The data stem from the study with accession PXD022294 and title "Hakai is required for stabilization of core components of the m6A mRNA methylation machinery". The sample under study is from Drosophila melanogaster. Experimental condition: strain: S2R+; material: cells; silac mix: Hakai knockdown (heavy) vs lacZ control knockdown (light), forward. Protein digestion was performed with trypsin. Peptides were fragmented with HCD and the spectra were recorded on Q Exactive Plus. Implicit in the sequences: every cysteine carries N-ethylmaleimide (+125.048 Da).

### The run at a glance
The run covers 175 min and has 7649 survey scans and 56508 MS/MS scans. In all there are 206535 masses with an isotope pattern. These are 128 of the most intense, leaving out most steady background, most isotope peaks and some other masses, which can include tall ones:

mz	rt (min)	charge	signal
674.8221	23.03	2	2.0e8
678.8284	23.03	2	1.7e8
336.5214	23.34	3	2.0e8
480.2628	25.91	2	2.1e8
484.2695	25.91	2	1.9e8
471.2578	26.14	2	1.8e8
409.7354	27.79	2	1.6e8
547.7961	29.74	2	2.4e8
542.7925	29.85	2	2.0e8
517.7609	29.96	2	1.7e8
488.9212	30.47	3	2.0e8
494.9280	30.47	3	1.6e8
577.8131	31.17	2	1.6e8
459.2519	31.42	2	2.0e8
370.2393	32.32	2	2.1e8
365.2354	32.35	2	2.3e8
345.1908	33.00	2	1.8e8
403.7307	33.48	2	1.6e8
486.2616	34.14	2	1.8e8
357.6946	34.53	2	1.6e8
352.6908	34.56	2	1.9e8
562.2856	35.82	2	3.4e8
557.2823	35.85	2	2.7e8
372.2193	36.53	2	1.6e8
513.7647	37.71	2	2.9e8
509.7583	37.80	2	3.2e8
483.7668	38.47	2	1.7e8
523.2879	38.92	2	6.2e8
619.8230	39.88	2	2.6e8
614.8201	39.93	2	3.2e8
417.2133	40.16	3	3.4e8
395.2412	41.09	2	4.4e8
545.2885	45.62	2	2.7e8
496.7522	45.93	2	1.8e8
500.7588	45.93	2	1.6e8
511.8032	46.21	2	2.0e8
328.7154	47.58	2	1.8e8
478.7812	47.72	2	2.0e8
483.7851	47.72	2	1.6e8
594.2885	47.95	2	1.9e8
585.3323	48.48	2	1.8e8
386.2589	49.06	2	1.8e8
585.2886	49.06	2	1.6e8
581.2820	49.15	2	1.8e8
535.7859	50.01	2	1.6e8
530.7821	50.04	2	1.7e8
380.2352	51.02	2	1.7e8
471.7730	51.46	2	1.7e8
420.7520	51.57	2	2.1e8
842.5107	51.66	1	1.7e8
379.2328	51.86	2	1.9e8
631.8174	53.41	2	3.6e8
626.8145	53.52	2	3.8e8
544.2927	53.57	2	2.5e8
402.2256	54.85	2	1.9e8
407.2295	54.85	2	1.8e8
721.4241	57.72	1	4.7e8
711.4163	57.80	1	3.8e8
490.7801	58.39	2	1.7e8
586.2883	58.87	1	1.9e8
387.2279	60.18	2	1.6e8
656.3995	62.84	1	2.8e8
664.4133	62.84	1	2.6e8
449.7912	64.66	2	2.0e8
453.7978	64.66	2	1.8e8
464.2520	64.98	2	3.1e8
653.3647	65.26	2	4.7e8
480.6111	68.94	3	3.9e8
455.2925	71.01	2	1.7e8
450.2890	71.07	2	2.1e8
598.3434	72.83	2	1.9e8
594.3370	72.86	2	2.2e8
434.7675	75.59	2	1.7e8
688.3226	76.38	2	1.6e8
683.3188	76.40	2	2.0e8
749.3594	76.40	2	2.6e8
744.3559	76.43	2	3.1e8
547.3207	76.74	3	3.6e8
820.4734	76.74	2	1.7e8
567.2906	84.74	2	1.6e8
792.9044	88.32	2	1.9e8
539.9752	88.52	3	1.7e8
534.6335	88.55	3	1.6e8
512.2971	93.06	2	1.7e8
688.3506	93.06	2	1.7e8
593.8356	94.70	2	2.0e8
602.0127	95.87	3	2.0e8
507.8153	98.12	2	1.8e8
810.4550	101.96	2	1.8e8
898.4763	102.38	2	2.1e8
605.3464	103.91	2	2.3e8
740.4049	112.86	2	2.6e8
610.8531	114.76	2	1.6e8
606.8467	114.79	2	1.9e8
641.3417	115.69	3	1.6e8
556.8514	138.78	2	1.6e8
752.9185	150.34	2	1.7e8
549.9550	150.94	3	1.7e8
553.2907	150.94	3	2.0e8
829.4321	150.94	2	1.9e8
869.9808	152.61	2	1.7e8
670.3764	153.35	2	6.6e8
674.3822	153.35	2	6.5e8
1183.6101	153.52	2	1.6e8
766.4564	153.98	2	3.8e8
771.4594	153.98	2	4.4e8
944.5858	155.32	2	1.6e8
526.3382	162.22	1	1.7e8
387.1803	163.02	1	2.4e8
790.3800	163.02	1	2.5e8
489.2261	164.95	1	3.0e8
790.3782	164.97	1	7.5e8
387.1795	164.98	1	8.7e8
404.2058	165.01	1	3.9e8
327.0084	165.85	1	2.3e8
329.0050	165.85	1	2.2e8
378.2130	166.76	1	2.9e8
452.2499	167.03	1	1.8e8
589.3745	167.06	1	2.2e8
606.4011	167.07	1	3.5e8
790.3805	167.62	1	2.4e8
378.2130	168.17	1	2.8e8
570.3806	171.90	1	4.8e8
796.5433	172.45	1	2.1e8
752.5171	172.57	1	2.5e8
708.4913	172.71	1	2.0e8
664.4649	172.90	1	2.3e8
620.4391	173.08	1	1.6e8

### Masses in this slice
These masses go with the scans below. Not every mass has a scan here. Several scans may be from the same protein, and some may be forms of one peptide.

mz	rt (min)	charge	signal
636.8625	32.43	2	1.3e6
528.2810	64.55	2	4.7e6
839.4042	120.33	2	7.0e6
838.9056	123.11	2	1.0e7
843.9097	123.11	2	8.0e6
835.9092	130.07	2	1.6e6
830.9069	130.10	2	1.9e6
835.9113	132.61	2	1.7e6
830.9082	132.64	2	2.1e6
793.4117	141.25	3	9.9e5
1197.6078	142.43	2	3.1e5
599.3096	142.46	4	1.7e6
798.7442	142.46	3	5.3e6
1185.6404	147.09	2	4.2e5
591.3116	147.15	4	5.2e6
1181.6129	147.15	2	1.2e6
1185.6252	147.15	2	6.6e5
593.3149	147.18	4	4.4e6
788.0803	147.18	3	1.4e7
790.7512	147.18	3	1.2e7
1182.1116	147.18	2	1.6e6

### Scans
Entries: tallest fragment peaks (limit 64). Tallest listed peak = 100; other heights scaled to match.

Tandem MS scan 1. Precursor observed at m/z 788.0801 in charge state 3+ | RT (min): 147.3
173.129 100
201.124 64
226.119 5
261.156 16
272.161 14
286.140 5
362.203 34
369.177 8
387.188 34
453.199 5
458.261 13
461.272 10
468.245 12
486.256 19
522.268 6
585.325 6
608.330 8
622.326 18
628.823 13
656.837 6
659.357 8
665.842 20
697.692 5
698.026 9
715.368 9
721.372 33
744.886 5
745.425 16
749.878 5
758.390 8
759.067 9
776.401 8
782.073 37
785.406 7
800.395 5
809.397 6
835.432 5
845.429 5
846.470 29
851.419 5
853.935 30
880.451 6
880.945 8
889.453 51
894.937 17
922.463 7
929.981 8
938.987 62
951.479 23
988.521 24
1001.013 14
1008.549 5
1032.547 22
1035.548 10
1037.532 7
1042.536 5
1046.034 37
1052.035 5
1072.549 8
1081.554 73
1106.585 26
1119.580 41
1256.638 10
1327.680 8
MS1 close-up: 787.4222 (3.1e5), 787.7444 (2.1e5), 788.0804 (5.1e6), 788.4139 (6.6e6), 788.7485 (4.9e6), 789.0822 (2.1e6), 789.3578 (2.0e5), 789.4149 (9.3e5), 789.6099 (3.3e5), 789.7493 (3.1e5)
Call: SLADVVAHEIAHSWTGNLVTNK
Certainty: secure, 99%
Source protein: Leukotriene A(4) hydrolase (pepCG10602, Q9VJ39)
Ion assignments:
173.129 100 a2
201.124 64 b2
226.119 5 n/a
261.156 16 y2
272.161 14 b3
286.140 5 int ADV
362.203 34 y3
369.177 8 b4-H2O
387.188 34 b4
453.199 5 n/a
458.261 13 a5
461.272 10 y4
468.245 12 b5-H2O
486.256 19 b5
522.268 6 n/a
585.325 6 b6
608.330 8 n/a
622.326 18 b12++
628.823 13 y11++
656.837 6 b13-H2O++
659.357 8 n/a
665.842 20 b13++
697.692 5 y19+++
698.026 9 y19+++ iso1
715.368 9 n/a
721.372 33 y20+++
744.886 5 n/a
745.425 16 y7
749.878 5 b14-H2O++
758.390 8 n/a
759.067 9 y21+++
776.401 8 y14-H2O++
782.073 37 precursor-H2O+++
785.406 7 y14++
800.395 5 b15-H2O++
809.397 6 n/a
835.432 5 n/a
845.429 5 y15-NH3++
846.470 29 y8
851.419 5 n/a
853.935 30 y15++
880.451 6 y16-H2O++
880.945 8 y16-NH3++
889.453 51 y16++
894.937 17 b17++
922.463 7 b9
929.981 8 y17-H2O++
938.987 62 y17++
951.479 23 b18++
988.521 24 y18++
1001.013 14 b19++
1008.549 5 n/a
1032.547 22 y9
1035.548 10 b10
1037.532 7 n/a
1042.536 5 b20-H2O++
1046.034 37 y19++
1052.035 5 n/a
1072.549 8 y20-H2O++
1081.554 73 y20++
1106.585 26 b11
1119.580 41 y10
1256.638 10 y11
1327.680 8 y12

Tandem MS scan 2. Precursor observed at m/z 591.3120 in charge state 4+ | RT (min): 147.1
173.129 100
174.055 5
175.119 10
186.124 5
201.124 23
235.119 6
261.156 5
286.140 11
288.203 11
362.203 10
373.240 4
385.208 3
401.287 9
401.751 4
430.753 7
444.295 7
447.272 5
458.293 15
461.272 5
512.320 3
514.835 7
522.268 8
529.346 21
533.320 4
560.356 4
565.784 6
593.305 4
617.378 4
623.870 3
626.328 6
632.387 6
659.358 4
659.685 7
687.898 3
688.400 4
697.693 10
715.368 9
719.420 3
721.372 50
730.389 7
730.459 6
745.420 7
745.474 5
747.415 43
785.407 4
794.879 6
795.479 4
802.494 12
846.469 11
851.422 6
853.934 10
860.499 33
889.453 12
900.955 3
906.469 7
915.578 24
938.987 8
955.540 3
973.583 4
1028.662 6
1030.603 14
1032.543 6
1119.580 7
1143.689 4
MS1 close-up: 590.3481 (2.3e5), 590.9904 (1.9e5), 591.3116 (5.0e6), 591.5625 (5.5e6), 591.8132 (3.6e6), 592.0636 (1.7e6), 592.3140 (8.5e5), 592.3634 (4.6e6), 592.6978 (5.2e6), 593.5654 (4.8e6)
Same neutral mass as scan 1, at another charge and at about the same time. Shared peaks include scan 1's y9, y10, y14++, y15++, y16++, y17++, y19+++ and y20+++.
Call: SLADVVAHEIAHSWTGNLVTNK
Certainty: secure, 99%
Source protein: Leukotriene A(4) hydrolase (pepCG10602, Q9VJ39)
Ion assignments:
173.129 100 a2
174.055 5 n/a
175.119 10 n/a
186.124 5 n/a
201.124 23 b2
235.119 6 n/a
261.156 5 y2
286.140 11 int ADV
288.203 11 n/a
362.203 10 y3
373.240 4 n/a
385.208 3 int ADVV
401.287 9 n/a
401.751 4 n/a
430.753 7 n/a
444.295 7 n/a
447.272 5 n/a
458.293 15 n/a
461.272 5 y4
512.320 3 n/a
514.835 7 n/a
522.268 8 n/a
529.346 21 n/a
533.320 4 n/a
560.356 4 n/a
565.784 6 n/a
593.305 4 y16+++
617.378 4 n/a
623.870 3 n/a
626.328 6 y17+++
632.387 6 n/a
659.358 4 n/a
659.685 7 n/a
687.898 3 n/a
688.400 4 y6
697.693 10 y19+++
715.368 9 n/a
719.420 3 n/a
721.372 50 y20+++
730.389 7 n/a
730.459 6 n/a
745.420 7 y7
745.474 5 n/a
747.415 43 n/a
785.407 4 y14++
794.879 6 n/a
795.479 4 n/a
802.494 12 n/a
846.469 11 y8
851.422 6 n/a
853.934 10 y15++
860.499 33 n/a
889.453 12 y16++
900.955 3 n/a
906.469 7 n/a
915.578 24 n/a
938.987 8 y17++
955.540 3 n/a
973.583 4 n/a
1028.662 6 n/a
1030.603 14 n/a
1032.543 6 y9
1119.580 7 y10
1143.689 4 n/a

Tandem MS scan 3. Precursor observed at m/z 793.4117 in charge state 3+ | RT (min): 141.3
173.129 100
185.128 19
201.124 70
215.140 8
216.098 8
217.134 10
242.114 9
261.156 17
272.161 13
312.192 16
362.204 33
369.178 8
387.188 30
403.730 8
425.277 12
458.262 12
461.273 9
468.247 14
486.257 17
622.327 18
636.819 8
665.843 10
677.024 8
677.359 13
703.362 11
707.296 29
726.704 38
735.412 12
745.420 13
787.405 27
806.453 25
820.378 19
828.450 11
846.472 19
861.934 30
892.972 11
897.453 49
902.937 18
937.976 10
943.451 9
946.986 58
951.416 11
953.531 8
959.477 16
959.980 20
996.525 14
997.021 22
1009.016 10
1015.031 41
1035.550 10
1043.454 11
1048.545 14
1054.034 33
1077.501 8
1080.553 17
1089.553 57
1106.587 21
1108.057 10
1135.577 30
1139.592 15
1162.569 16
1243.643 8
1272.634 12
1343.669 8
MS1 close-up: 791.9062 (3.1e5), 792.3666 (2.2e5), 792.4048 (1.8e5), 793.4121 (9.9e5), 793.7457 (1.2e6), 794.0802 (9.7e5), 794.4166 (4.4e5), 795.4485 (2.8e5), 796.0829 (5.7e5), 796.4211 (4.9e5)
Relative to scan 2, the neutral mass is about 15.99 Da heavier. Recurring here: that scan's b2, y2, y3, y4, y7 and y8. Shifted by that mass, divided by the ion's charge: scan 2's y9 to 1048.55, y10 to 1135.58, y15++ to 861.93, y16++ to 897.45, y17++ to 946.99.
Call: SLADVVAHEIAHSW(ox)TGNLVTNK
Certainty: probable, 90%
Source protein: Leukotriene A(4) hydrolase (pepCG10602, Q9VJ39)
Ion assignments:
173.129 100 a2
185.128 19 int LA
201.124 70 b2
215.140 8 n/a
216.098 8 int TN
217.134 10 n/a
242.114 9 n/a
261.156 17 y2
272.161 13 b3
312.192 16 n/a
362.204 33 y3
369.178 8 b4-H2O
387.188 30 b4
403.730 8 n/a
425.277 12 n/a
458.262 12 a5
461.273 9 y4
468.247 14 b5-H2O
486.257 17 b5
622.327 18 b12++
636.819 8 y11++
665.843 10 b13++
677.024 8 n/a
677.359 13 n/a
703.362 11 n/a
707.296 29 n/a
726.704 38 y20+++
735.412 12 n/a
745.420 13 y7
787.405 27 precursor-H2O+++
806.453 25 n/a
820.378 19 n/a
828.450 11 n/a
846.472 19 y8
861.934 30 y15++
892.972 11 n/a
897.453 49 y16++
902.937 18 b17++
937.976 10 y17-H2O++
943.451 9 n/a
946.986 58 y17++
951.416 11 n/a
953.531 8 n/a
959.477 16 b18++
959.980 20 b18++ iso1
996.525 14 y18++
997.021 22 y18++ iso1
1009.016 10 b19++
1015.031 41 n/a
1035.550 10 b10
1043.454 11 n/a
1048.545 14 y9
1054.034 33 y19++
1077.501 8 n/a
1080.553 17 y20-H2O++
1089.553 57 y20++
1106.587 21 b11
1108.057 10 n/a
1135.577 30 y10
1139.592 15 n/a
1162.569 16 n/a
1243.643 8 b12
1272.634 12 y11
1343.669 8 y12

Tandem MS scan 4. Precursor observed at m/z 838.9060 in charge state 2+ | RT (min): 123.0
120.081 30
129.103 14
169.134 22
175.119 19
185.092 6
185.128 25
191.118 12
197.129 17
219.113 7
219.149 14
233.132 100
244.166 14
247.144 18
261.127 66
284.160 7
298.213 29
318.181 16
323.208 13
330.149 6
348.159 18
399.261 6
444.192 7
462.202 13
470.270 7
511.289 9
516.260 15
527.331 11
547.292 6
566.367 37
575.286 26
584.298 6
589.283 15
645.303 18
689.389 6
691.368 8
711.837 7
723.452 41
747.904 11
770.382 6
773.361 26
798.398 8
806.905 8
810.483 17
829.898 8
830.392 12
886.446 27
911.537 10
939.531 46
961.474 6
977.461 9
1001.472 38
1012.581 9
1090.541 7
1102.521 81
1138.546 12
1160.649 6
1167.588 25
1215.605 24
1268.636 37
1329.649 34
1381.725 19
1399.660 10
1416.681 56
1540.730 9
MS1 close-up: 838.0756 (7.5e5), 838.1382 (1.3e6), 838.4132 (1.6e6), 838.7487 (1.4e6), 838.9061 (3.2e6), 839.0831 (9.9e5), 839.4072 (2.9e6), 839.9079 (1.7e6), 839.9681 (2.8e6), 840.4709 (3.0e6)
Call: M(ox)LSNLTDLQECIR
Certainty: secure, 99%
Source protein: Leukotriene A(4) hydrolase (pepCG10602, Q9VJ39)
Ion assignments:
120.081 30 n/a
129.103 14 n/a
169.134 22 n/a
175.119 19 y1
185.092 6 n/a
185.128 25 n/a
191.118 12 n/a
197.129 17 b2-CH4SO
219.113 7 n/a
219.149 14 n/a
233.132 100 a2
244.166 14 n/a
247.144 18 n/a
261.127 66 b2
284.160 7 b3-CH4SO
298.213 29 n/a
318.181 16 n/a
323.208 13 n/a
330.149 6 b3-H2O
348.159 18 b3
399.261 6 n/a
444.192 7 b4-H2O
462.202 13 b4
470.270 7 n/a
511.289 9 b5-CH4SO
516.260 15 y3
527.331 11 n/a
547.292 6 a5
566.367 37 n/a
575.286 26 b5
584.298 6 n/a
589.283 15 n/a
645.303 18 y4
689.389 6 n/a
691.368 8 n/a
711.837 7 n/a
723.452 41 n/a
747.904 11 n/a
770.382 6 n/a
773.361 26 y5
798.398 8 n/a
806.905 8 precursor-CH4SO++
810.483 17 n/a
829.898 8 precursor-H2O++
830.392 12 precursor-NH3++
886.446 27 y6
911.537 10 n/a
939.531 46 n/a
961.474 6 n/a
977.461 9 n/a
1001.472 38 y7
1012.581 9 n/a
1090.541 7 n/a
1102.521 81 y8
1138.546 12 n/a
1160.649 6 n/a
1167.588 25 n/a
1215.605 24 y9
1268.636 37 n/a
1329.649 34 y10
1381.725 19 n/a
1399.660 10 y11-NH3
1416.681 56 y11
1540.730 9 n/a

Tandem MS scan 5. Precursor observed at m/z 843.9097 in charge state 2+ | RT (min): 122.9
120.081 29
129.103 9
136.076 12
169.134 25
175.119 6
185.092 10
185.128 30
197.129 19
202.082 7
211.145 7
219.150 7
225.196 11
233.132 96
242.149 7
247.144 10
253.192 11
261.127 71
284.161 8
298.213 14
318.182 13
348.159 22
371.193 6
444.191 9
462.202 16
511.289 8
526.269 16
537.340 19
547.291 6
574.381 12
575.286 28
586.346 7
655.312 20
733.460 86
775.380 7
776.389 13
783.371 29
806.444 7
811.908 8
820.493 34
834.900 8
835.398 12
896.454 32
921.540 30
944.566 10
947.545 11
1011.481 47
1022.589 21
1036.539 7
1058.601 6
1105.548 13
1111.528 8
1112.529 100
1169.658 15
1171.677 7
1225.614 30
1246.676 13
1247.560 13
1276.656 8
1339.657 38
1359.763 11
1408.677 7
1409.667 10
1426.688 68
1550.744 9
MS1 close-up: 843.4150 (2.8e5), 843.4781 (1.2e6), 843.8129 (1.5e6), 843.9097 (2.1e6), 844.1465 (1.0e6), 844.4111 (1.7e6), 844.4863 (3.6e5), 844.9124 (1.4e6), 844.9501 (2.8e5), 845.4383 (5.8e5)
Compared with scan 4, this peptide measures about 10.01 Da heavier. The peaks in common include scan 4's b2, b3, b4 and b5. Shifted by that mass: that scan's y1 to 185.13, y3 to 526.27, y4 to 655.31, y5 to 783.37, y6 to 896.45.
Call: M(ox)LSNLTDLQECIR(+10)
Certainty: secure, 99%
Source protein: Leukotriene A(4) hydrolase (pepCG10602, Q9VJ39)
Ion assignments:
120.081 29 n/a
129.103 9 n/a
136.076 12 n/a
169.134 25 n/a
175.119 6 n/a
185.092 10 n/a
185.128 30 y1
197.129 19 b2-CH4SO
202.082 7 int SN
211.145 7 n/a
219.150 7 n/a
225.196 11 n/a
233.132 96 a2
242.149 7 int LQ
247.144 10 n/a
253.192 11 n/a
261.127 71 b2
284.161 8 b3-CH4SO
298.213 14 y2
318.182 13 n/a
348.159 22 b3
371.193 6 int LQE
444.191 9 b4-H2O
462.202 16 b4
511.289 8 b5-CH4SO
526.269 16 y3
537.340 19 n/a
547.291 6 a5
574.381 12 n/a
575.286 28 b5
586.346 7 n/a
655.312 20 y4
733.460 86 n/a
775.380 7 n/a
776.389 13 n/a
783.371 29 y5
806.444 7 n/a
811.908 8 precursor-CH4SO++
820.493 34 n/a
834.900 8 precursor-H2O++
835.398 12 precursor-NH3++
896.454 32 y6
921.540 30 n/a
944.566 10 n/a
947.545 11 n/a
1011.481 47 y7
1022.589 21 n/a
1036.539 7 n/a
1058.601 6 n/a
1105.548 13 n/a
1111.528 8 n/a
1112.529 100 y8
1169.658 15 n/a
1171.677 7 n/a
1225.614 30 y9
1246.676 13 n/a
1247.560 13 n/a
1276.656 8 n/a
1339.657 38 y10
1359.763 11 n/a
1408.677 7 y11-H2O
1409.667 10 y11-NH3
1426.688 68 y11
1550.744 9 n/a

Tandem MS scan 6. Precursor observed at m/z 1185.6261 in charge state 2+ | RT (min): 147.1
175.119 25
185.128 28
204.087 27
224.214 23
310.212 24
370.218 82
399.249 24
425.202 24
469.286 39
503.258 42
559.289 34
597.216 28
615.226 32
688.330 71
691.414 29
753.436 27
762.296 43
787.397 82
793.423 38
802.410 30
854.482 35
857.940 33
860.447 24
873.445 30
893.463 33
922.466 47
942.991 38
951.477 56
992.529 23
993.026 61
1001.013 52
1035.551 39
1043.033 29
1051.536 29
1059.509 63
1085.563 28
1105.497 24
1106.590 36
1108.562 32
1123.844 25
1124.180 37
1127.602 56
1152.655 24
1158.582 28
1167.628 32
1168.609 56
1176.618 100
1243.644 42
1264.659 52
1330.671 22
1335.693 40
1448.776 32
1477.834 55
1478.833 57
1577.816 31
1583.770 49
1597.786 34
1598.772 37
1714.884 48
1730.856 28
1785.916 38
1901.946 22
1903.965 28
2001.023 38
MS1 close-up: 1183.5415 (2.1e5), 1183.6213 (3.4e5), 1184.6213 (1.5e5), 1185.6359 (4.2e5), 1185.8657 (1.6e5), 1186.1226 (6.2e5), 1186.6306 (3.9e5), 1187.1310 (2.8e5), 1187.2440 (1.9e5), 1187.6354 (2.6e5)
Relative to scan 2, this peptide measures about 8.02 Da heavier. Moved by the same mass: scan 2's y3 to 370.22, y4 to 469.29, y7 to 753.44, y8 to 854.48, y10 to 1127.60.
Call: SLADVVAHEIAHSWTGNLVTNK(+8)
Certainty: secure, 99%
Source protein: Leukotriene A(4) hydrolase (pepCG10602, Q9VJ39)
Ion assignments:
175.119 25 n/a
185.128 28 int LA
204.087 27 n/a
224.214 23 n/a
310.212 24 n/a
370.218 82 y3
399.249 24 n/a
425.202 24 n/a
469.286 39 y4
503.258 42 n/a
559.289 34 n/a
597.216 28 n/a
615.226 32 n/a
688.330 71 n/a
691.414 29 n/a
753.436 27 y7
762.296 43 n/a
787.397 82 n/a
793.423 38 b8
802.410 30 n/a
854.482 35 y8
857.940 33 y15++
860.447 24 n/a
873.445 30 n/a
893.463 33 y16++
922.466 47 b9
942.991 38 y17++
951.477 56 b18++
992.529 23 y18++
993.026 61 n/a
1001.013 52 b19++
1035.551 39 b10
1043.033 29 b20-NH3++
1051.536 29 b20++
1059.509 63 n/a
1085.563 28 y20++
1105.497 24 n/a
1106.590 36 b11
1108.562 32 b21++
1123.844 25 n/a
1124.180 37 n/a
1127.602 56 y10
1152.655 24 n/a
1158.582 28 n/a
1167.628 32 n/a
1168.609 56 n/a
1176.618 100 precursor-H2O++
1243.644 42 b12
1264.659 52 y11
1330.671 22 b13
1335.693 40 y12
1448.776 32 y13
1477.834 55 n/a
1478.833 57 n/a
1577.816 31 y14
1583.770 49 n/a
1597.786 34 n/a
1598.772 37 n/a
1714.884 48 y15
1730.856 28 n/a
1785.916 38 y16
1901.946 22 b18
1903.965 28 n/a
2001.023 38 b19

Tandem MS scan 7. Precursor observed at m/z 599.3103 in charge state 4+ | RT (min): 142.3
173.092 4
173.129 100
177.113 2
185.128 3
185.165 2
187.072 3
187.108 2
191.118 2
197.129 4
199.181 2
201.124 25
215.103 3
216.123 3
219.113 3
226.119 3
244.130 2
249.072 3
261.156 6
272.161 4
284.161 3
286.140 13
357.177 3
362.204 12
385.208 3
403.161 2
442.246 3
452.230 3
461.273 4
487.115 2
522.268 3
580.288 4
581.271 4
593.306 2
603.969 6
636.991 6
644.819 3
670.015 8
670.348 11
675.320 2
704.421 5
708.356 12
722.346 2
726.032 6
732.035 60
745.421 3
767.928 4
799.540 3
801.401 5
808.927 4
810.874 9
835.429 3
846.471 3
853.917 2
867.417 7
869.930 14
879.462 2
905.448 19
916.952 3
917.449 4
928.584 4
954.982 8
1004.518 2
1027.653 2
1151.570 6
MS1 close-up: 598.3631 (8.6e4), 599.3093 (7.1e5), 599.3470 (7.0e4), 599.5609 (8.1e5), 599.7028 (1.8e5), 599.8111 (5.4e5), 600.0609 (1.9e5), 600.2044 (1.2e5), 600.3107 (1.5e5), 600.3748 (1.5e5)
Compared with scan 2, the neutral mass is about 31.99 Da heavier. The peaks in common include that scan's b2, y2, y3, y4, y7 and y8. Shifted by that mass, divided by the ion's charge: that scan's y10 to 1151.57, y14++ to 801.40, y15++ to 869.93, y16++ to 905.45, y16+++ to 603.97.
Call: SLADVVAHEIAHSW(diox)TGNLVTNK
Certainty: probable, 85%
Also possible: anything else, outside chance, 15%
Source protein: Leukotriene A(4) hydrolase (pepCG10602, Q9VJ39)
Ion assignments:
173.092 4 y3-NH3++
173.129 100 a2
177.113 2 n/a
185.128 3 int LA
185.165 2 n/a
187.072 3 int AD
187.108 2 int DV-CO
191.118 2 n/a
197.129 4 n/a
199.181 2 n/a
201.124 25 b2
215.103 3 int DV
216.123 3 n/a
219.113 3 n/a
226.119 3 n/a
244.130 2 y2-NH3
249.072 3 n/a
261.156 6 y2
272.161 4 b3
284.161 3 n/a
286.140 13 int ADV
357.177 3 n/a
362.204 12 y3
385.208 3 int ADVV
403.161 2 n/a
442.246 3 n/a
452.230 3 n/a
461.273 4 y4
487.115 2 n/a
522.268 3 n/a
580.288 4 y15+++
581.271 4 n/a
593.306 2 n/a
603.969 6 y16+++
636.991 6 y17+++
644.819 3 y11++
670.015 8 y18+++
670.348 11 y18+++ iso1
675.320 2 n/a
704.421 5 n/a
708.356 12 y19+++
722.346 2 n/a
726.032 6 n/a
732.035 60 y20+++
745.421 3 y7
767.928 4 n/a
799.540 3 n/a
801.401 5 y14++
808.927 4 n/a
810.874 9 n/a
835.429 3 n/a
846.471 3 y8
853.917 2 b16++
867.417 7 n/a
869.930 14 y15++
879.462 2 n/a
905.448 19 y16++
916.952 3 n/a
917.449 4 n/a
928.584 4 n/a
954.982 8 y17++
1004.518 2 y18++
1027.653 2 n/a
1151.570 6 y10

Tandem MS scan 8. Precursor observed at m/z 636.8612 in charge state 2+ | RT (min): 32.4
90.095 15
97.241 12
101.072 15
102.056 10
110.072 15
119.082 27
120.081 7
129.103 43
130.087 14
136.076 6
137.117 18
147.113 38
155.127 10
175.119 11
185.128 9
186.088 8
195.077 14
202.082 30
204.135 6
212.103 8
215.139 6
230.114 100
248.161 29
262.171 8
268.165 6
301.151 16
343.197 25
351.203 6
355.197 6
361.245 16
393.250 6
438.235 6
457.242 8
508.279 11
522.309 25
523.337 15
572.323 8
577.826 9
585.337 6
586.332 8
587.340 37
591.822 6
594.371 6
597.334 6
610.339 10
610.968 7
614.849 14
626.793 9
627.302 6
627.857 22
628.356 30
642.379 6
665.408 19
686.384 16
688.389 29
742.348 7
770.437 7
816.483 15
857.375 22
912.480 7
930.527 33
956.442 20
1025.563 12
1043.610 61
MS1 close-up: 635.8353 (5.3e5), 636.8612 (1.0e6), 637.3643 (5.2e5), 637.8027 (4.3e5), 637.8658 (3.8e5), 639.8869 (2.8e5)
Call: TQLNKTPELTK
Certainty: secure, 99%
Source protein: Leukotriene A(4) hydrolase (pepCG10602, Q9VJ39)
Ion assignments:
90.095 15 n/a
97.241 12 n/a
101.072 15 immonium Q
102.056 10 immonium E
110.072 15 n/a
119.082 27 n/a
120.081 7 n/a
129.103 43 y1-H2O
130.087 14 y1-NH3
136.076 6 n/a
137.117 18 n/a
147.113 38 y1
155.127 10 n/a
175.119 11 n/a
185.128 9 n/a
186.088 8 n/a
195.077 14 n/a
202.082 30 n/a
204.135 6 n/a
212.103 8 b2-H2O
215.139 6 int LT
230.114 100 b2
248.161 29 y2
262.171 8 n/a
268.165 6 n/a
301.151 16 n/a
343.197 25 b3
351.203 6 n/a
355.197 6 n/a
361.245 16 y3
393.250 6 n/a
438.235 6 n/a
457.242 8 b4
508.279 11 n/a
522.309 25 y9++
523.337 15 n/a
572.323 8 n/a
577.826 9 y10-NH3++
585.337 6 b5
586.332 8 n/a
587.340 37 y5
591.822 6 n/a
594.371 6 n/a
597.334 6 n/a
610.339 10 n/a
610.968 7 n/a
614.849 14 n/a
626.793 9 n/a
627.302 6 n/a
627.857 22 precursor-H2O++
628.356 30 precursor-H2O++ iso1
642.379 6 n/a
665.408 19 n/a
686.384 16 b6
688.389 29 y6
742.348 7 n/a
770.437 7 n/a
816.483 15 y7
857.375 22 n/a
912.480 7 b8
930.527 33 y8
956.442 20 n/a
1025.563 12 b9
1043.610 61 y9

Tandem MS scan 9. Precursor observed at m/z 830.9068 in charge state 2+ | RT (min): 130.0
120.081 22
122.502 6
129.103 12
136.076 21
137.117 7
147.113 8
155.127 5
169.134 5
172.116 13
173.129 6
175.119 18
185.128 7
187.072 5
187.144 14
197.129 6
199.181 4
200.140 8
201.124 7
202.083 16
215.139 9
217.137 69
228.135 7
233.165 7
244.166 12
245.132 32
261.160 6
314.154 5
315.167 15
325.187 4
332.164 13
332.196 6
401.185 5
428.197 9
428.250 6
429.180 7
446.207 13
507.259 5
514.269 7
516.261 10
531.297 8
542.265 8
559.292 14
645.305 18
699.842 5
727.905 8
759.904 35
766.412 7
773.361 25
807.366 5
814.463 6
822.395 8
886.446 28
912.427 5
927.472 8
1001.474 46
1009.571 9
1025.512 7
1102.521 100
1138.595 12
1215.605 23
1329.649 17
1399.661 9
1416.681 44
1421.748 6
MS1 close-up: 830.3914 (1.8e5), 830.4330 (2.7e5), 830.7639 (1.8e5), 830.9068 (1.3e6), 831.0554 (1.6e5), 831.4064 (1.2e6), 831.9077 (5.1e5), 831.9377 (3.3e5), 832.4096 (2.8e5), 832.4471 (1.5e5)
Against scan 4, the neutral mass is about 16.00 Da lighter. The peaks in common include scan 4's y4, y5, y6, y7, y8, y9, y10 and y11. Moved by the same mass: scan 4's b2 to 245.13, b3 to 332.16, b4 to 446.21, b5 to 559.29.
Call: MLSNLTDLQECIR
Certainty: secure, 99%
Source protein: Leukotriene A(4) hydrolase (pepCG10602, Q9VJ39)
Ion assignments:
120.081 22 n/a
122.502 6 n/a
129.103 12 n/a
136.076 21 n/a
137.117 7 n/a
147.113 8 n/a
155.127 5 n/a
169.134 5 n/a
172.116 13 n/a
173.129 6 int LS-CO
175.119 18 y1
185.128 7 n/a
187.072 5 n/a
187.144 14 int LT-CO
197.129 6 int LT-H2O
199.181 4 n/a
200.140 8 int NL-CO
201.124 7 int LS
202.083 16 int SN
215.139 9 int LT
217.137 69 a2
228.135 7 int NL
233.165 7 n/a
244.166 12 n/a
245.132 32 b2
261.160 6 n/a
314.154 5 b3-H2O
315.167 15 int LSN
325.187 4 n/a
332.164 13 b3
332.196 6 n/a
401.185 5 n/a
428.197 9 b4-H2O
428.250 6 int LSNL
429.180 7 b4-NH3
446.207 13 b4
507.259 5 n/a
514.269 7 n/a
516.261 10 y3
531.297 8 a5
542.265 8 b5-NH3
559.292 14 b5
645.305 18 y4
699.842 5 y11-H2O++
727.905 8 n/a
759.904 35 n/a
766.412 7 n/a
773.361 25 y5
807.366 5 n/a
814.463 6 n/a
822.395 8 precursor-NH3++
886.446 28 y6
912.427 5 n/a
927.472 8 n/a
1001.474 46 y7
1009.571 9 n/a
1025.512 7 n/a
1102.521 100 y8
1138.595 12 n/a
1215.605 23 y9
1329.649 17 y10
1399.661 9 y11-NH3
1416.681 44 y11
1421.748 6 n/a

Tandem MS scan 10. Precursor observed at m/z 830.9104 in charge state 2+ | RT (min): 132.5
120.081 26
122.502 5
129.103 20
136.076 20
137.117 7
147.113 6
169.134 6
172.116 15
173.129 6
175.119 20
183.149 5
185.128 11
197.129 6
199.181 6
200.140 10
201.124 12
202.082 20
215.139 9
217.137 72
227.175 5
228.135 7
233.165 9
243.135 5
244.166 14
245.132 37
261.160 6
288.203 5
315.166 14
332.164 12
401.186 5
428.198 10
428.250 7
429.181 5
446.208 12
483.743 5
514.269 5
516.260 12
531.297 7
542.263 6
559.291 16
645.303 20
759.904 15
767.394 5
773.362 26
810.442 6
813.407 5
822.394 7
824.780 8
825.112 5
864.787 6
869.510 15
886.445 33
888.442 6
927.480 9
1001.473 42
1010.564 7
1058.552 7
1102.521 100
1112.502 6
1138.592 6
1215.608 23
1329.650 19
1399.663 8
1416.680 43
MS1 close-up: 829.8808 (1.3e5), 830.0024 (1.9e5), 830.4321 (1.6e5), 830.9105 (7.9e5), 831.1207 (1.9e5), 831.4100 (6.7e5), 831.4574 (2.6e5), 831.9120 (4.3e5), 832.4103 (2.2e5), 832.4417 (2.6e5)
The same precursor as scan 9, but 2 min later. Shared peaks include that scan's y4, y5, y6, y7, y8, y9, y10 and y11.
Call: MLSNLTDLQECIR
Certainty: secure, 99%
Source protein: Leukotriene A(4) hydrolase (pepCG10602, Q9VJ39)
Ion assignments:
120.081 26 n/a
122.502 5 n/a
129.103 20 n/a
136.076 20 n/a
137.117 7 n/a
147.113 6 n/a
169.134 6 n/a
172.116 15 n/a
173.129 6 int LS-CO
175.119 20 y1
183.149 5 n/a
185.128 11 n/a
197.129 6 int LT-H2O
199.181 6 n/a
200.140 10 int NL-CO
201.124 12 int LS
202.082 20 int SN
215.139 9 int LT
217.137 72 a2
227.175 5 n/a
228.135 7 int NL
233.165 9 n/a
243.135 5 n/a
244.166 14 n/a
245.132 37 b2
261.160 6 n/a
288.203 5 y2
315.166 14 int LSN
332.164 12 b3
401.186 5 n/a
428.198 10 b4-H2O
428.250 7 int LSNL
429.181 5 b4-NH3
446.208 12 b4
483.743 5 n/a
514.269 5 n/a
516.260 12 y3
531.297 7 a5
542.263 6 b5-NH3
559.291 16 b5
645.303 20 y4
759.904 15 n/a
767.394 5 n/a
773.362 26 y5
810.442 6 n/a
813.407 5 n/a
822.394 7 precursor-NH3++
824.780 8 n/a
825.112 5 n/a
864.787 6 n/a
869.510 15 n/a
886.445 33 y6
888.442 6 b8
927.480 9 n/a
1001.473 42 y7
1010.564 7 n/a
1058.552 7 n/a
1102.521 100 y8
1112.502 6 n/a
1138.592 6 n/a
1215.608 23 y9
1329.650 19 y10
1399.663 8 y11-NH3
1416.680 43 y11

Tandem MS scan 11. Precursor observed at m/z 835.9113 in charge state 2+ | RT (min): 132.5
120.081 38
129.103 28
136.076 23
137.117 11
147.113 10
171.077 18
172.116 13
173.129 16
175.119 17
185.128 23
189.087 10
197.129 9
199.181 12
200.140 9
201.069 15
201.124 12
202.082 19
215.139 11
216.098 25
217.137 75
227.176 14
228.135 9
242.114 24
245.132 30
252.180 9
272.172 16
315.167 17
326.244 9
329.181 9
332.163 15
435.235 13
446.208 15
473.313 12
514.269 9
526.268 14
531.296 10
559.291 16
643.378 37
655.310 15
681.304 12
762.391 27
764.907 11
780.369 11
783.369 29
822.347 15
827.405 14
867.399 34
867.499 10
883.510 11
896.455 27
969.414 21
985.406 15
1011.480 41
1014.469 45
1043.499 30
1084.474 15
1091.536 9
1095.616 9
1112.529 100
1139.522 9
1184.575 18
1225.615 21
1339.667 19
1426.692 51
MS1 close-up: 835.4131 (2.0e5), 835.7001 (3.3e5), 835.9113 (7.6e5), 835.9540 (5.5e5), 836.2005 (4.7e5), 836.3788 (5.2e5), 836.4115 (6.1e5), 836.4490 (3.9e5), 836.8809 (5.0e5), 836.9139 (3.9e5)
Against scan 10, this peptide measures about 10.00 Da heavier. Recurring here: scan 10's b2, b3, b4 and b5. Moved by the same mass: scan 10's y1 to 185.13, y3 to 526.27, y4 to 655.31, y5 to 783.37, y6 to 896.46.
Call: MLSNLTDLQECIR(+10)
Certainty: secure, 99%
Source protein: Leukotriene A(4) hydrolase (pepCG10602, Q9VJ39)
Ion assignments:
120.081 38 n/a
129.103 28 n/a
136.076 23 n/a
137.117 11 n/a
147.113 10 n/a
171.077 18 n/a
172.116 13 n/a
173.129 16 n/a
175.119 17 n/a
185.128 23 y1
189.087 10 n/a
197.129 9 n/a
199.181 12 n/a
200.140 9 n/a
201.069 15 n/a
201.124 12 n/a
202.082 19 n/a
215.139 11 n/a
216.098 25 n/a
217.137 75 a2
227.176 14 n/a
228.135 9 n/a
242.114 24 n/a
245.132 30 b2
252.180 9 n/a
272.172 16 n/a
315.167 17 int LSN
326.244 9 n/a
329.181 9 int NLT
332.163 15 b3
435.235 13 n/a
446.208 15 b4
473.313 12 n/a
514.269 9 n/a
526.268 14 y3
531.296 10 a5
559.291 16 b5
643.378 37 n/a
655.310 15 y4
681.304 12 n/a
762.391 27 n/a
764.907 11 n/a
780.369 11 n/a
783.369 29 y5
822.347 15 n/a
827.405 14 n/a
867.399 34 n/a
867.499 10 n/a
883.510 11 n/a
896.455 27 y6
969.414 21 n/a
985.406 15 n/a
1011.480 41 y7
1014.469 45 n/a
1043.499 30 n/a
1084.474 15 n/a
1091.536 9 n/a
1095.616 9 n/a
1112.529 100 y8
1139.522 9 n/a
1184.575 18 n/a
1225.615 21 y9
1339.667 19 y10
1426.692 51 y11

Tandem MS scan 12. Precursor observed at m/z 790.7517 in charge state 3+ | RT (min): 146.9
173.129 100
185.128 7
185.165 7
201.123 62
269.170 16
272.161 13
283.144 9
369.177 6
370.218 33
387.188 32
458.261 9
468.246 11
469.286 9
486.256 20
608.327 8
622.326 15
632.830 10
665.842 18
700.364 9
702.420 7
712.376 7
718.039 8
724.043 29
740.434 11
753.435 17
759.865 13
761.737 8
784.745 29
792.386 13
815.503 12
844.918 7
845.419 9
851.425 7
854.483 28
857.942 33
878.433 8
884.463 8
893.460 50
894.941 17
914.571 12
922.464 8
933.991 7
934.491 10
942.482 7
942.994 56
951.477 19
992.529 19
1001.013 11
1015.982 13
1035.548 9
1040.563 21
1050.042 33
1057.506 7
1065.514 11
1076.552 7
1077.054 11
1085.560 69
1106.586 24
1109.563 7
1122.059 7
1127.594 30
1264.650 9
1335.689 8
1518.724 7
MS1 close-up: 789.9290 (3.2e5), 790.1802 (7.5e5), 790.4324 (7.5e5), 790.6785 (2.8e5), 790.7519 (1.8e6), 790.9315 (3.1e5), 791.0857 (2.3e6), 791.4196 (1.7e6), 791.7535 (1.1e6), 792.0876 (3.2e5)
Same neutral mass as scan 6, in a different charge state and at about the same time. Recurring here: scan 6's y10, y11, y12, y15++, y16++, y17++, y18++ and y20++.
Call: SLADVVAHEIAHSWTGNLVTNK(+8)
Certainty: secure, 99%
Source protein: Leukotriene A(4) hydrolase (pepCG10602, Q9VJ39)
Ion assignments:
173.129 100 a2
185.128 7 int LA
185.165 7 n/a
201.123 62 b2
269.170 16 y2
272.161 13 b3
283.144 9 n/a
369.177 6 b4-H2O
370.218 33 y3
387.188 32 b4
458.261 9 a5
468.246 11 b5-H2O
469.286 9 y4
486.256 20 b5
608.327 8 n/a
622.326 15 b12++
632.830 10 y11++
665.842 18 b13++
700.364 9 y19+++
702.420 7 n/a
712.376 7 n/a
718.039 8 n/a
724.043 29 y20+++
740.434 11 n/a
753.435 17 y7
759.865 13 n/a
761.737 8 y21+++
784.745 29 precursor-H2O+++
792.386 13 n/a
815.503 12 n/a
844.918 7 n/a
845.419 9 n/a
851.425 7 n/a
854.483 28 y8
857.942 33 y15++
878.433 8 n/a
884.463 8 y16-H2O++
893.460 50 y16++
894.941 17 b17++
914.571 12 n/a
922.464 8 b9
933.991 7 y17-H2O++
934.491 10 y17-H2O++ iso1
942.482 7 b18-H2O++
942.994 56 y17++
951.477 19 b18++
992.529 19 y18++
1001.013 11 b19++
1015.982 13 n/a
1035.548 9 b10
1040.563 21 y9
1050.042 33 y19++
1057.506 7 n/a
1065.514 11 n/a
1076.552 7 y20-H2O++
1077.054 11 y20-NH3++
1085.560 69 y20++
1106.586 24 b11
1109.563 7 n/a
1122.059 7 n/a
1127.594 30 y10
1264.650 9 y11
1335.689 8 y12
1518.724 7 n/a

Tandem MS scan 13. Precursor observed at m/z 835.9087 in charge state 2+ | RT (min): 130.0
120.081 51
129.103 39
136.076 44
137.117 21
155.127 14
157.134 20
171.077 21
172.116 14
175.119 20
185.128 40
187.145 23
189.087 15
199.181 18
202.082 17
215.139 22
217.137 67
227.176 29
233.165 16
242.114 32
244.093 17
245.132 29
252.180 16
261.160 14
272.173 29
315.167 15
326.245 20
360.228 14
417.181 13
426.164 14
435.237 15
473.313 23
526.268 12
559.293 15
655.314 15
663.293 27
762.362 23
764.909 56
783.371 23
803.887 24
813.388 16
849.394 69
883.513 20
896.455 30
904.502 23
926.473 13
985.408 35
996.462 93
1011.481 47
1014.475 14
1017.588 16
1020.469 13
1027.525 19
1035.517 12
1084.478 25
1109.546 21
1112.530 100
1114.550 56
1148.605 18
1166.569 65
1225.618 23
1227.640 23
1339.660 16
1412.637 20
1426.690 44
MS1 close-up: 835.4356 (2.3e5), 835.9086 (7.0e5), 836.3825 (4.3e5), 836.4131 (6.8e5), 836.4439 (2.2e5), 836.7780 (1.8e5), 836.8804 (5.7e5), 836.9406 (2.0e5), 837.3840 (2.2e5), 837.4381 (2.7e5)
Same precursor as scan 11, but 3 min earlier. The peaks in common include scan 11's y4, y5, y6, y7, y8, y9, y10 and y11.
Call: MLSNLTDLQECIR(+10)
Certainty: secure, 99%
Source protein: Leukotriene A(4) hydrolase (pepCG10602, Q9VJ39)
Ion assignments:
120.081 51 n/a
129.103 39 n/a
136.076 44 n/a
137.117 21 n/a
155.127 14 n/a
157.134 20 n/a
171.077 21 n/a
172.116 14 n/a
175.119 20 n/a
185.128 40 y1
187.145 23 n/a
189.087 15 n/a
199.181 18 n/a
202.082 17 n/a
215.139 22 n/a
217.137 67 a2
227.176 29 n/a
233.165 16 n/a
242.114 32 n/a
244.093 17 n/a
245.132 29 b2
252.180 16 n/a
261.160 14 n/a
272.173 29 n/a
315.167 15 int LSN
326.245 20 n/a
360.228 14 n/a
417.181 13 n/a
426.164 14 n/a
435.237 15 n/a
473.313 23 n/a
526.268 12 y3
559.293 15 b5
655.314 15 y4
663.293 27 n/a
762.362 23 n/a
764.909 56 n/a
783.371 23 y5
803.887 24 n/a
813.388 16 n/a
849.394 69 n/a
883.513 20 n/a
896.455 30 y6
904.502 23 n/a
926.473 13 n/a
985.408 35 n/a
996.462 93 n/a
1011.481 47 y7
1014.475 14 n/a
1017.588 16 n/a
1020.469 13 n/a
1027.525 19 n/a
1035.517 12 n/a
1084.478 25 n/a
1109.546 21 n/a
1112.530 100 y8
1114.550 56 n/a
1148.605 18 n/a
1166.569 65 n/a
1225.618 23 y9
1227.640 23 n/a
1339.660 16 y10
1412.637 20 n/a
1426.690 44 y11

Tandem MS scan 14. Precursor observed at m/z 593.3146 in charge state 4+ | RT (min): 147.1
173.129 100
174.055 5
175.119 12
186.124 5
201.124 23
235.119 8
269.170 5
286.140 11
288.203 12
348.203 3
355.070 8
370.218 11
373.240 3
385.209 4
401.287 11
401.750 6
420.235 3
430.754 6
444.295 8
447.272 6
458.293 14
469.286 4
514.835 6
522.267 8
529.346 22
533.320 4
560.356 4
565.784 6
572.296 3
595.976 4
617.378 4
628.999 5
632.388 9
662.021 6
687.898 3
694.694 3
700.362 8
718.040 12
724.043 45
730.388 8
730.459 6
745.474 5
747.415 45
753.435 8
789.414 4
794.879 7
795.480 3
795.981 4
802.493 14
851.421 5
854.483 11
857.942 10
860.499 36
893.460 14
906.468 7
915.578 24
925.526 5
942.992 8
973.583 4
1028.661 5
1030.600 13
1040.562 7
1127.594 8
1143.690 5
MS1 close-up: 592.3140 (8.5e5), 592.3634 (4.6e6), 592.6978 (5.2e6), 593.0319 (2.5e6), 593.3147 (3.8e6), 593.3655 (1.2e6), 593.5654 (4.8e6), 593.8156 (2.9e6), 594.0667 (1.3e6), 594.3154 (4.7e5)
The same neutral mass as scan 12, in a different charge state and at about the same time. The peaks in common include scan 12's y8, y9, y10, y15++, y16++, y17++, y19+++ and y20+++.
Call: SLADVVAHEIAHSWTGNLVTNK(+8)
Certainty: secure, 99%
Source protein: Leukotriene A(4) hydrolase (pepCG10602, Q9VJ39)
Ion assignments:
173.129 100 a2
174.055 5 n/a
175.119 12 n/a
186.124 5 n/a
201.124 23 b2
235.119 8 n/a
269.170 5 y2
286.140 11 int ADV
288.203 12 n/a
348.203 3 n/a
355.070 8 n/a
370.218 11 y3
373.240 3 n/a
385.209 4 int ADVV
401.287 11 n/a
401.750 6 n/a
420.235 3 n/a
430.754 6 n/a
444.295 8 n/a
447.272 6 n/a
458.293 14 n/a
469.286 4 y4
514.835 6 n/a
522.267 8 n/a
529.346 22 n/a
533.320 4 n/a
560.356 4 n/a
565.784 6 n/a
572.296 3 y15+++
595.976 4 y16+++
617.378 4 n/a
628.999 5 y17+++
632.388 9 n/a
662.021 6 y18+++
687.898 3 n/a
694.694 3 n/a
700.362 8 y19+++
718.040 12 n/a
724.043 45 y20+++
730.388 8 n/a
730.459 6 n/a
745.474 5 n/a
747.415 45 n/a
753.435 8 y7
789.414 4 y14++
794.879 7 n/a
795.480 3 n/a
795.981 4 n/a
802.493 14 n/a
851.421 5 n/a
854.483 11 y8
857.942 10 y15++
860.499 36 n/a
893.460 14 y16++
906.468 7 n/a
915.578 24 n/a
925.526 5 n/a
942.992 8 y17++
973.583 4 n/a
1028.661 5 n/a
1030.600 13 n/a
1040.562 7 y9
1127.594 8 y10
1143.690 5 n/a

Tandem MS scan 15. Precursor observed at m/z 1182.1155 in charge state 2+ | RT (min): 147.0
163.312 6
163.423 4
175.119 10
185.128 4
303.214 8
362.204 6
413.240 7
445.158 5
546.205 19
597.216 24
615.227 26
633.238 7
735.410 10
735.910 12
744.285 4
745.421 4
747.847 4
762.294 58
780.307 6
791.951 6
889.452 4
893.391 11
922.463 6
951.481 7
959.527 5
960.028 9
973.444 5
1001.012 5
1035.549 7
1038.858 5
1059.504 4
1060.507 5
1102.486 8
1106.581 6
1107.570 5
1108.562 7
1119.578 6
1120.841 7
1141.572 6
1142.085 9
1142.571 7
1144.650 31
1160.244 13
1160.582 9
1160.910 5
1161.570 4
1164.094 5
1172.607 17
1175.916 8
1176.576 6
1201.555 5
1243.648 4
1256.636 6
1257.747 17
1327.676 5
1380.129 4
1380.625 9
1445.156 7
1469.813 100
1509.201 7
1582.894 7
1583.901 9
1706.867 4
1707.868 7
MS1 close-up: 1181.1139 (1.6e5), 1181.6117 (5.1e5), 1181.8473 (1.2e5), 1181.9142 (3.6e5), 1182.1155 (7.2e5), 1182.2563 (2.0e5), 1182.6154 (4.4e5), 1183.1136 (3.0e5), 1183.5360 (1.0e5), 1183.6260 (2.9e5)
Call: SLADVVAHEIAHSWTGNLVTNK picked at isotope +1
Certainty: probable, 90%
Source protein: Leukotriene A(4) hydrolase (pepCG10602, Q9VJ39)
Ion assignments:
163.312 6 n/a
163.423 4 n/a
175.119 10 n/a
185.128 4 n/a
303.214 8 n/a
362.204 6 y3
413.240 7 n/a
445.158 5 n/a
546.205 19 n/a
597.216 24 n/a
615.227 26 n/a
633.238 7 n/a
735.410 10 n/a
735.910 12 n/a
744.285 4 n/a
745.421 4 y7
747.847 4 n/a
762.294 58 n/a
780.307 6 n/a
791.951 6 n/a
889.452 4 y16++
893.391 11 n/a
922.463 6 b9
951.481 7 b18++
959.527 5 n/a
960.028 9 n/a
973.444 5 n/a
1001.012 5 b19++
1035.549 7 b10
1038.858 5 n/a
1059.504 4 n/a
1060.507 5 n/a
1102.486 8 n/a
1106.581 6 b11
1107.570 5 n/a
1108.562 7 b21++
1119.578 6 y10
1120.841 7 n/a
1141.572 6 n/a
1142.085 9 n/a
1142.571 7 n/a
1144.650 31 n/a
1160.244 13 n/a
1160.582 9 n/a
1160.910 5 n/a
1161.570 4 n/a
1164.094 5 n/a
1172.607 17 precursor-H2O++
1175.916 8 n/a
1176.576 6 n/a
1201.555 5 n/a
1243.648 4 b12
1256.636 6 y11
1257.747 17 n/a
1327.676 5 y12
1380.129 4 n/a
1380.625 9 n/a
1445.156 7 n/a
1469.813 100 n/a
1509.201 7 n/a
1582.894 7 n/a
1583.901 9 n/a
1706.867 4 y15
1707.868 7 y15 iso1

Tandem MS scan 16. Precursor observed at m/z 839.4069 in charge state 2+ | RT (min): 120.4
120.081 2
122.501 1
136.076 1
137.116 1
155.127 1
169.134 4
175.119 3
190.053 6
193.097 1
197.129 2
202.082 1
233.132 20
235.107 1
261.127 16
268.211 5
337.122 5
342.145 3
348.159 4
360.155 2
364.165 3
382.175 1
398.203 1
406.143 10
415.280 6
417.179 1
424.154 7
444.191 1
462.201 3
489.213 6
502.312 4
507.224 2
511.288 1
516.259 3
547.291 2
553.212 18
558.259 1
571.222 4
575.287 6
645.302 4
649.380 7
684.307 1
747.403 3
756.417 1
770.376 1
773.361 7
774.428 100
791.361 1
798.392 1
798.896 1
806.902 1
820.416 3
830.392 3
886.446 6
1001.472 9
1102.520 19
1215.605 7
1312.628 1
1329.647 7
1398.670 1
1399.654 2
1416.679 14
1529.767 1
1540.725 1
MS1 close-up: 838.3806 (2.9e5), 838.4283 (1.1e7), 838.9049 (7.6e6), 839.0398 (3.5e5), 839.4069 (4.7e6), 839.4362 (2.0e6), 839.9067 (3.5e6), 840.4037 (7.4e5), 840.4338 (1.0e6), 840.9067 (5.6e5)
Call: M(ox)LSNLTDLQECIR picked at isotope +1
Certainty: secure, 99%
Source protein: Leukotriene A(4) hydrolase (pepCG10602, Q9VJ39)
Ion assignments:
120.081 2 n/a
122.501 1 n/a
136.076 1 n/a
137.116 1 n/a
155.127 1 n/a
169.134 4 n/a
175.119 3 y1
190.053 6 n/a
193.097 1 n/a
197.129 2 b2-CH4SO
202.082 1 n/a
233.132 20 a2
235.107 1 n/a
261.127 16 b2
268.211 5 n/a
337.122 5 n/a
342.145 3 n/a
348.159 4 b3
360.155 2 n/a
364.165 3 n/a
382.175 1 n/a
398.203 1 b4-CH4SO
406.143 10 n/a
415.280 6 n/a
417.179 1 n/a
424.154 7 n/a
444.191 1 b4-H2O
462.201 3 b4
489.213 6 n/a
502.312 4 n/a
507.224 2 n/a
511.288 1 b5-CH4SO
516.259 3 y3
547.291 2 a5
553.212 18 n/a
558.259 1 b5-NH3
571.222 4 n/a
575.287 6 b5
645.302 4 y4
649.380 7 n/a
684.307 1 n/a
747.403 3 n/a
756.417 1 n/a
770.376 1 n/a
773.361 7 y5
774.428 100 n/a
791.361 1 b7
798.392 1 n/a
798.896 1 n/a
806.902 1 precursor-CH4SO++
820.416 3 n/a
830.392 3 precursor-NH3++
886.446 6 y6
1001.472 9 y7
1102.520 19 y8
1215.605 7 y9
1312.628 1 y10-NH3
1329.647 7 y10
1398.670 1 y11-H2O
1399.654 2 y11-NH3
1416.679 14 y11
1529.767 1 y12
1540.725 1 n/a

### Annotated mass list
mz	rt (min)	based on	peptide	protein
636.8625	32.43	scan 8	TQLNKTPELTK	Leukotriene A(4) hydrolase (Q9VJ39)
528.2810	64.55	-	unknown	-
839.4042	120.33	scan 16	M(ox)LSNLTDLQECIR picked at isotope +1	Leukotriene A(4) hydrolase (Q9VJ39)
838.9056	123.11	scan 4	M(ox)LSNLTDLQECIR	Leukotriene A(4) hydrolase (Q9VJ39)
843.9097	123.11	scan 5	M(ox)LSNLTDLQECIR(+10)	Leukotriene A(4) hydrolase (Q9VJ39)
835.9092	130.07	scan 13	MLSNLTDLQECIR(+10)	Leukotriene A(4) hydrolase (Q9VJ39)
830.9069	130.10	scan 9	MLSNLTDLQECIR	Leukotriene A(4) hydrolase (Q9VJ39)
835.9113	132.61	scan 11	MLSNLTDLQECIR(+10)	Leukotriene A(4) hydrolase (Q9VJ39)
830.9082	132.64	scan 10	MLSNLTDLQECIR	Leukotriene A(4) hydrolase (Q9VJ39)
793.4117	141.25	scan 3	SLADVVAHEIAHSW(ox)TGNLVTNK	Leukotriene A(4) hydrolase (Q9VJ39)
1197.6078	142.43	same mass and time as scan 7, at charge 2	SLADVVAHEIAHSW(diox)TGNLVTNK	Leukotriene A(4) hydrolase (Q9VJ39)
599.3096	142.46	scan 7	SLADVVAHEIAHSW(diox)TGNLVTNK	Leukotriene A(4) hydrolase (Q9VJ39)
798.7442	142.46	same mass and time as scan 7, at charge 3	SLADVVAHEIAHSW(diox)TGNLVTNK	Leukotriene A(4) hydrolase (Q9VJ39)
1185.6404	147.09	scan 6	SLADVVAHEIAHSWTGNLVTNK(+8)	Leukotriene A(4) hydrolase (Q9VJ39)
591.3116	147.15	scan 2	SLADVVAHEIAHSWTGNLVTNK	Leukotriene A(4) hydrolase (Q9VJ39)
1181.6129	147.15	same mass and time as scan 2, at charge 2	SLADVVAHEIAHSWTGNLVTNK	Leukotriene A(4) hydrolase (Q9VJ39)
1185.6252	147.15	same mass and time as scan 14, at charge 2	SLADVVAHEIAHSWTGNLVTNK(+8)	Leukotriene A(4) hydrolase (Q9VJ39)
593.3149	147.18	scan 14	SLADVVAHEIAHSWTGNLVTNK(+8)	Leukotriene A(4) hydrolase (Q9VJ39)
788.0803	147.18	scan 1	SLADVVAHEIAHSWTGNLVTNK	Leukotriene A(4) hydrolase (Q9VJ39)
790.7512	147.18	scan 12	SLADVVAHEIAHSWTGNLVTNK(+8)	Leukotriene A(4) hydrolase (Q9VJ39)
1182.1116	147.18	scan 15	SLADVVAHEIAHSWTGNLVTNK picked at isotope +1	Leukotriene A(4) hydrolase (Q9VJ39)

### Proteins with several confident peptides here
- Scans 1, 2, 3, 4, 5, 6, 7, 8, 9, 10, 11, 12, 13, 14, 15 and 16: 3 peptides of Leukotriene A(4) hydrolase (pepCG10602, Q9VJ39). These scans cover residues 357-378 and 411-434 of its 684 residues.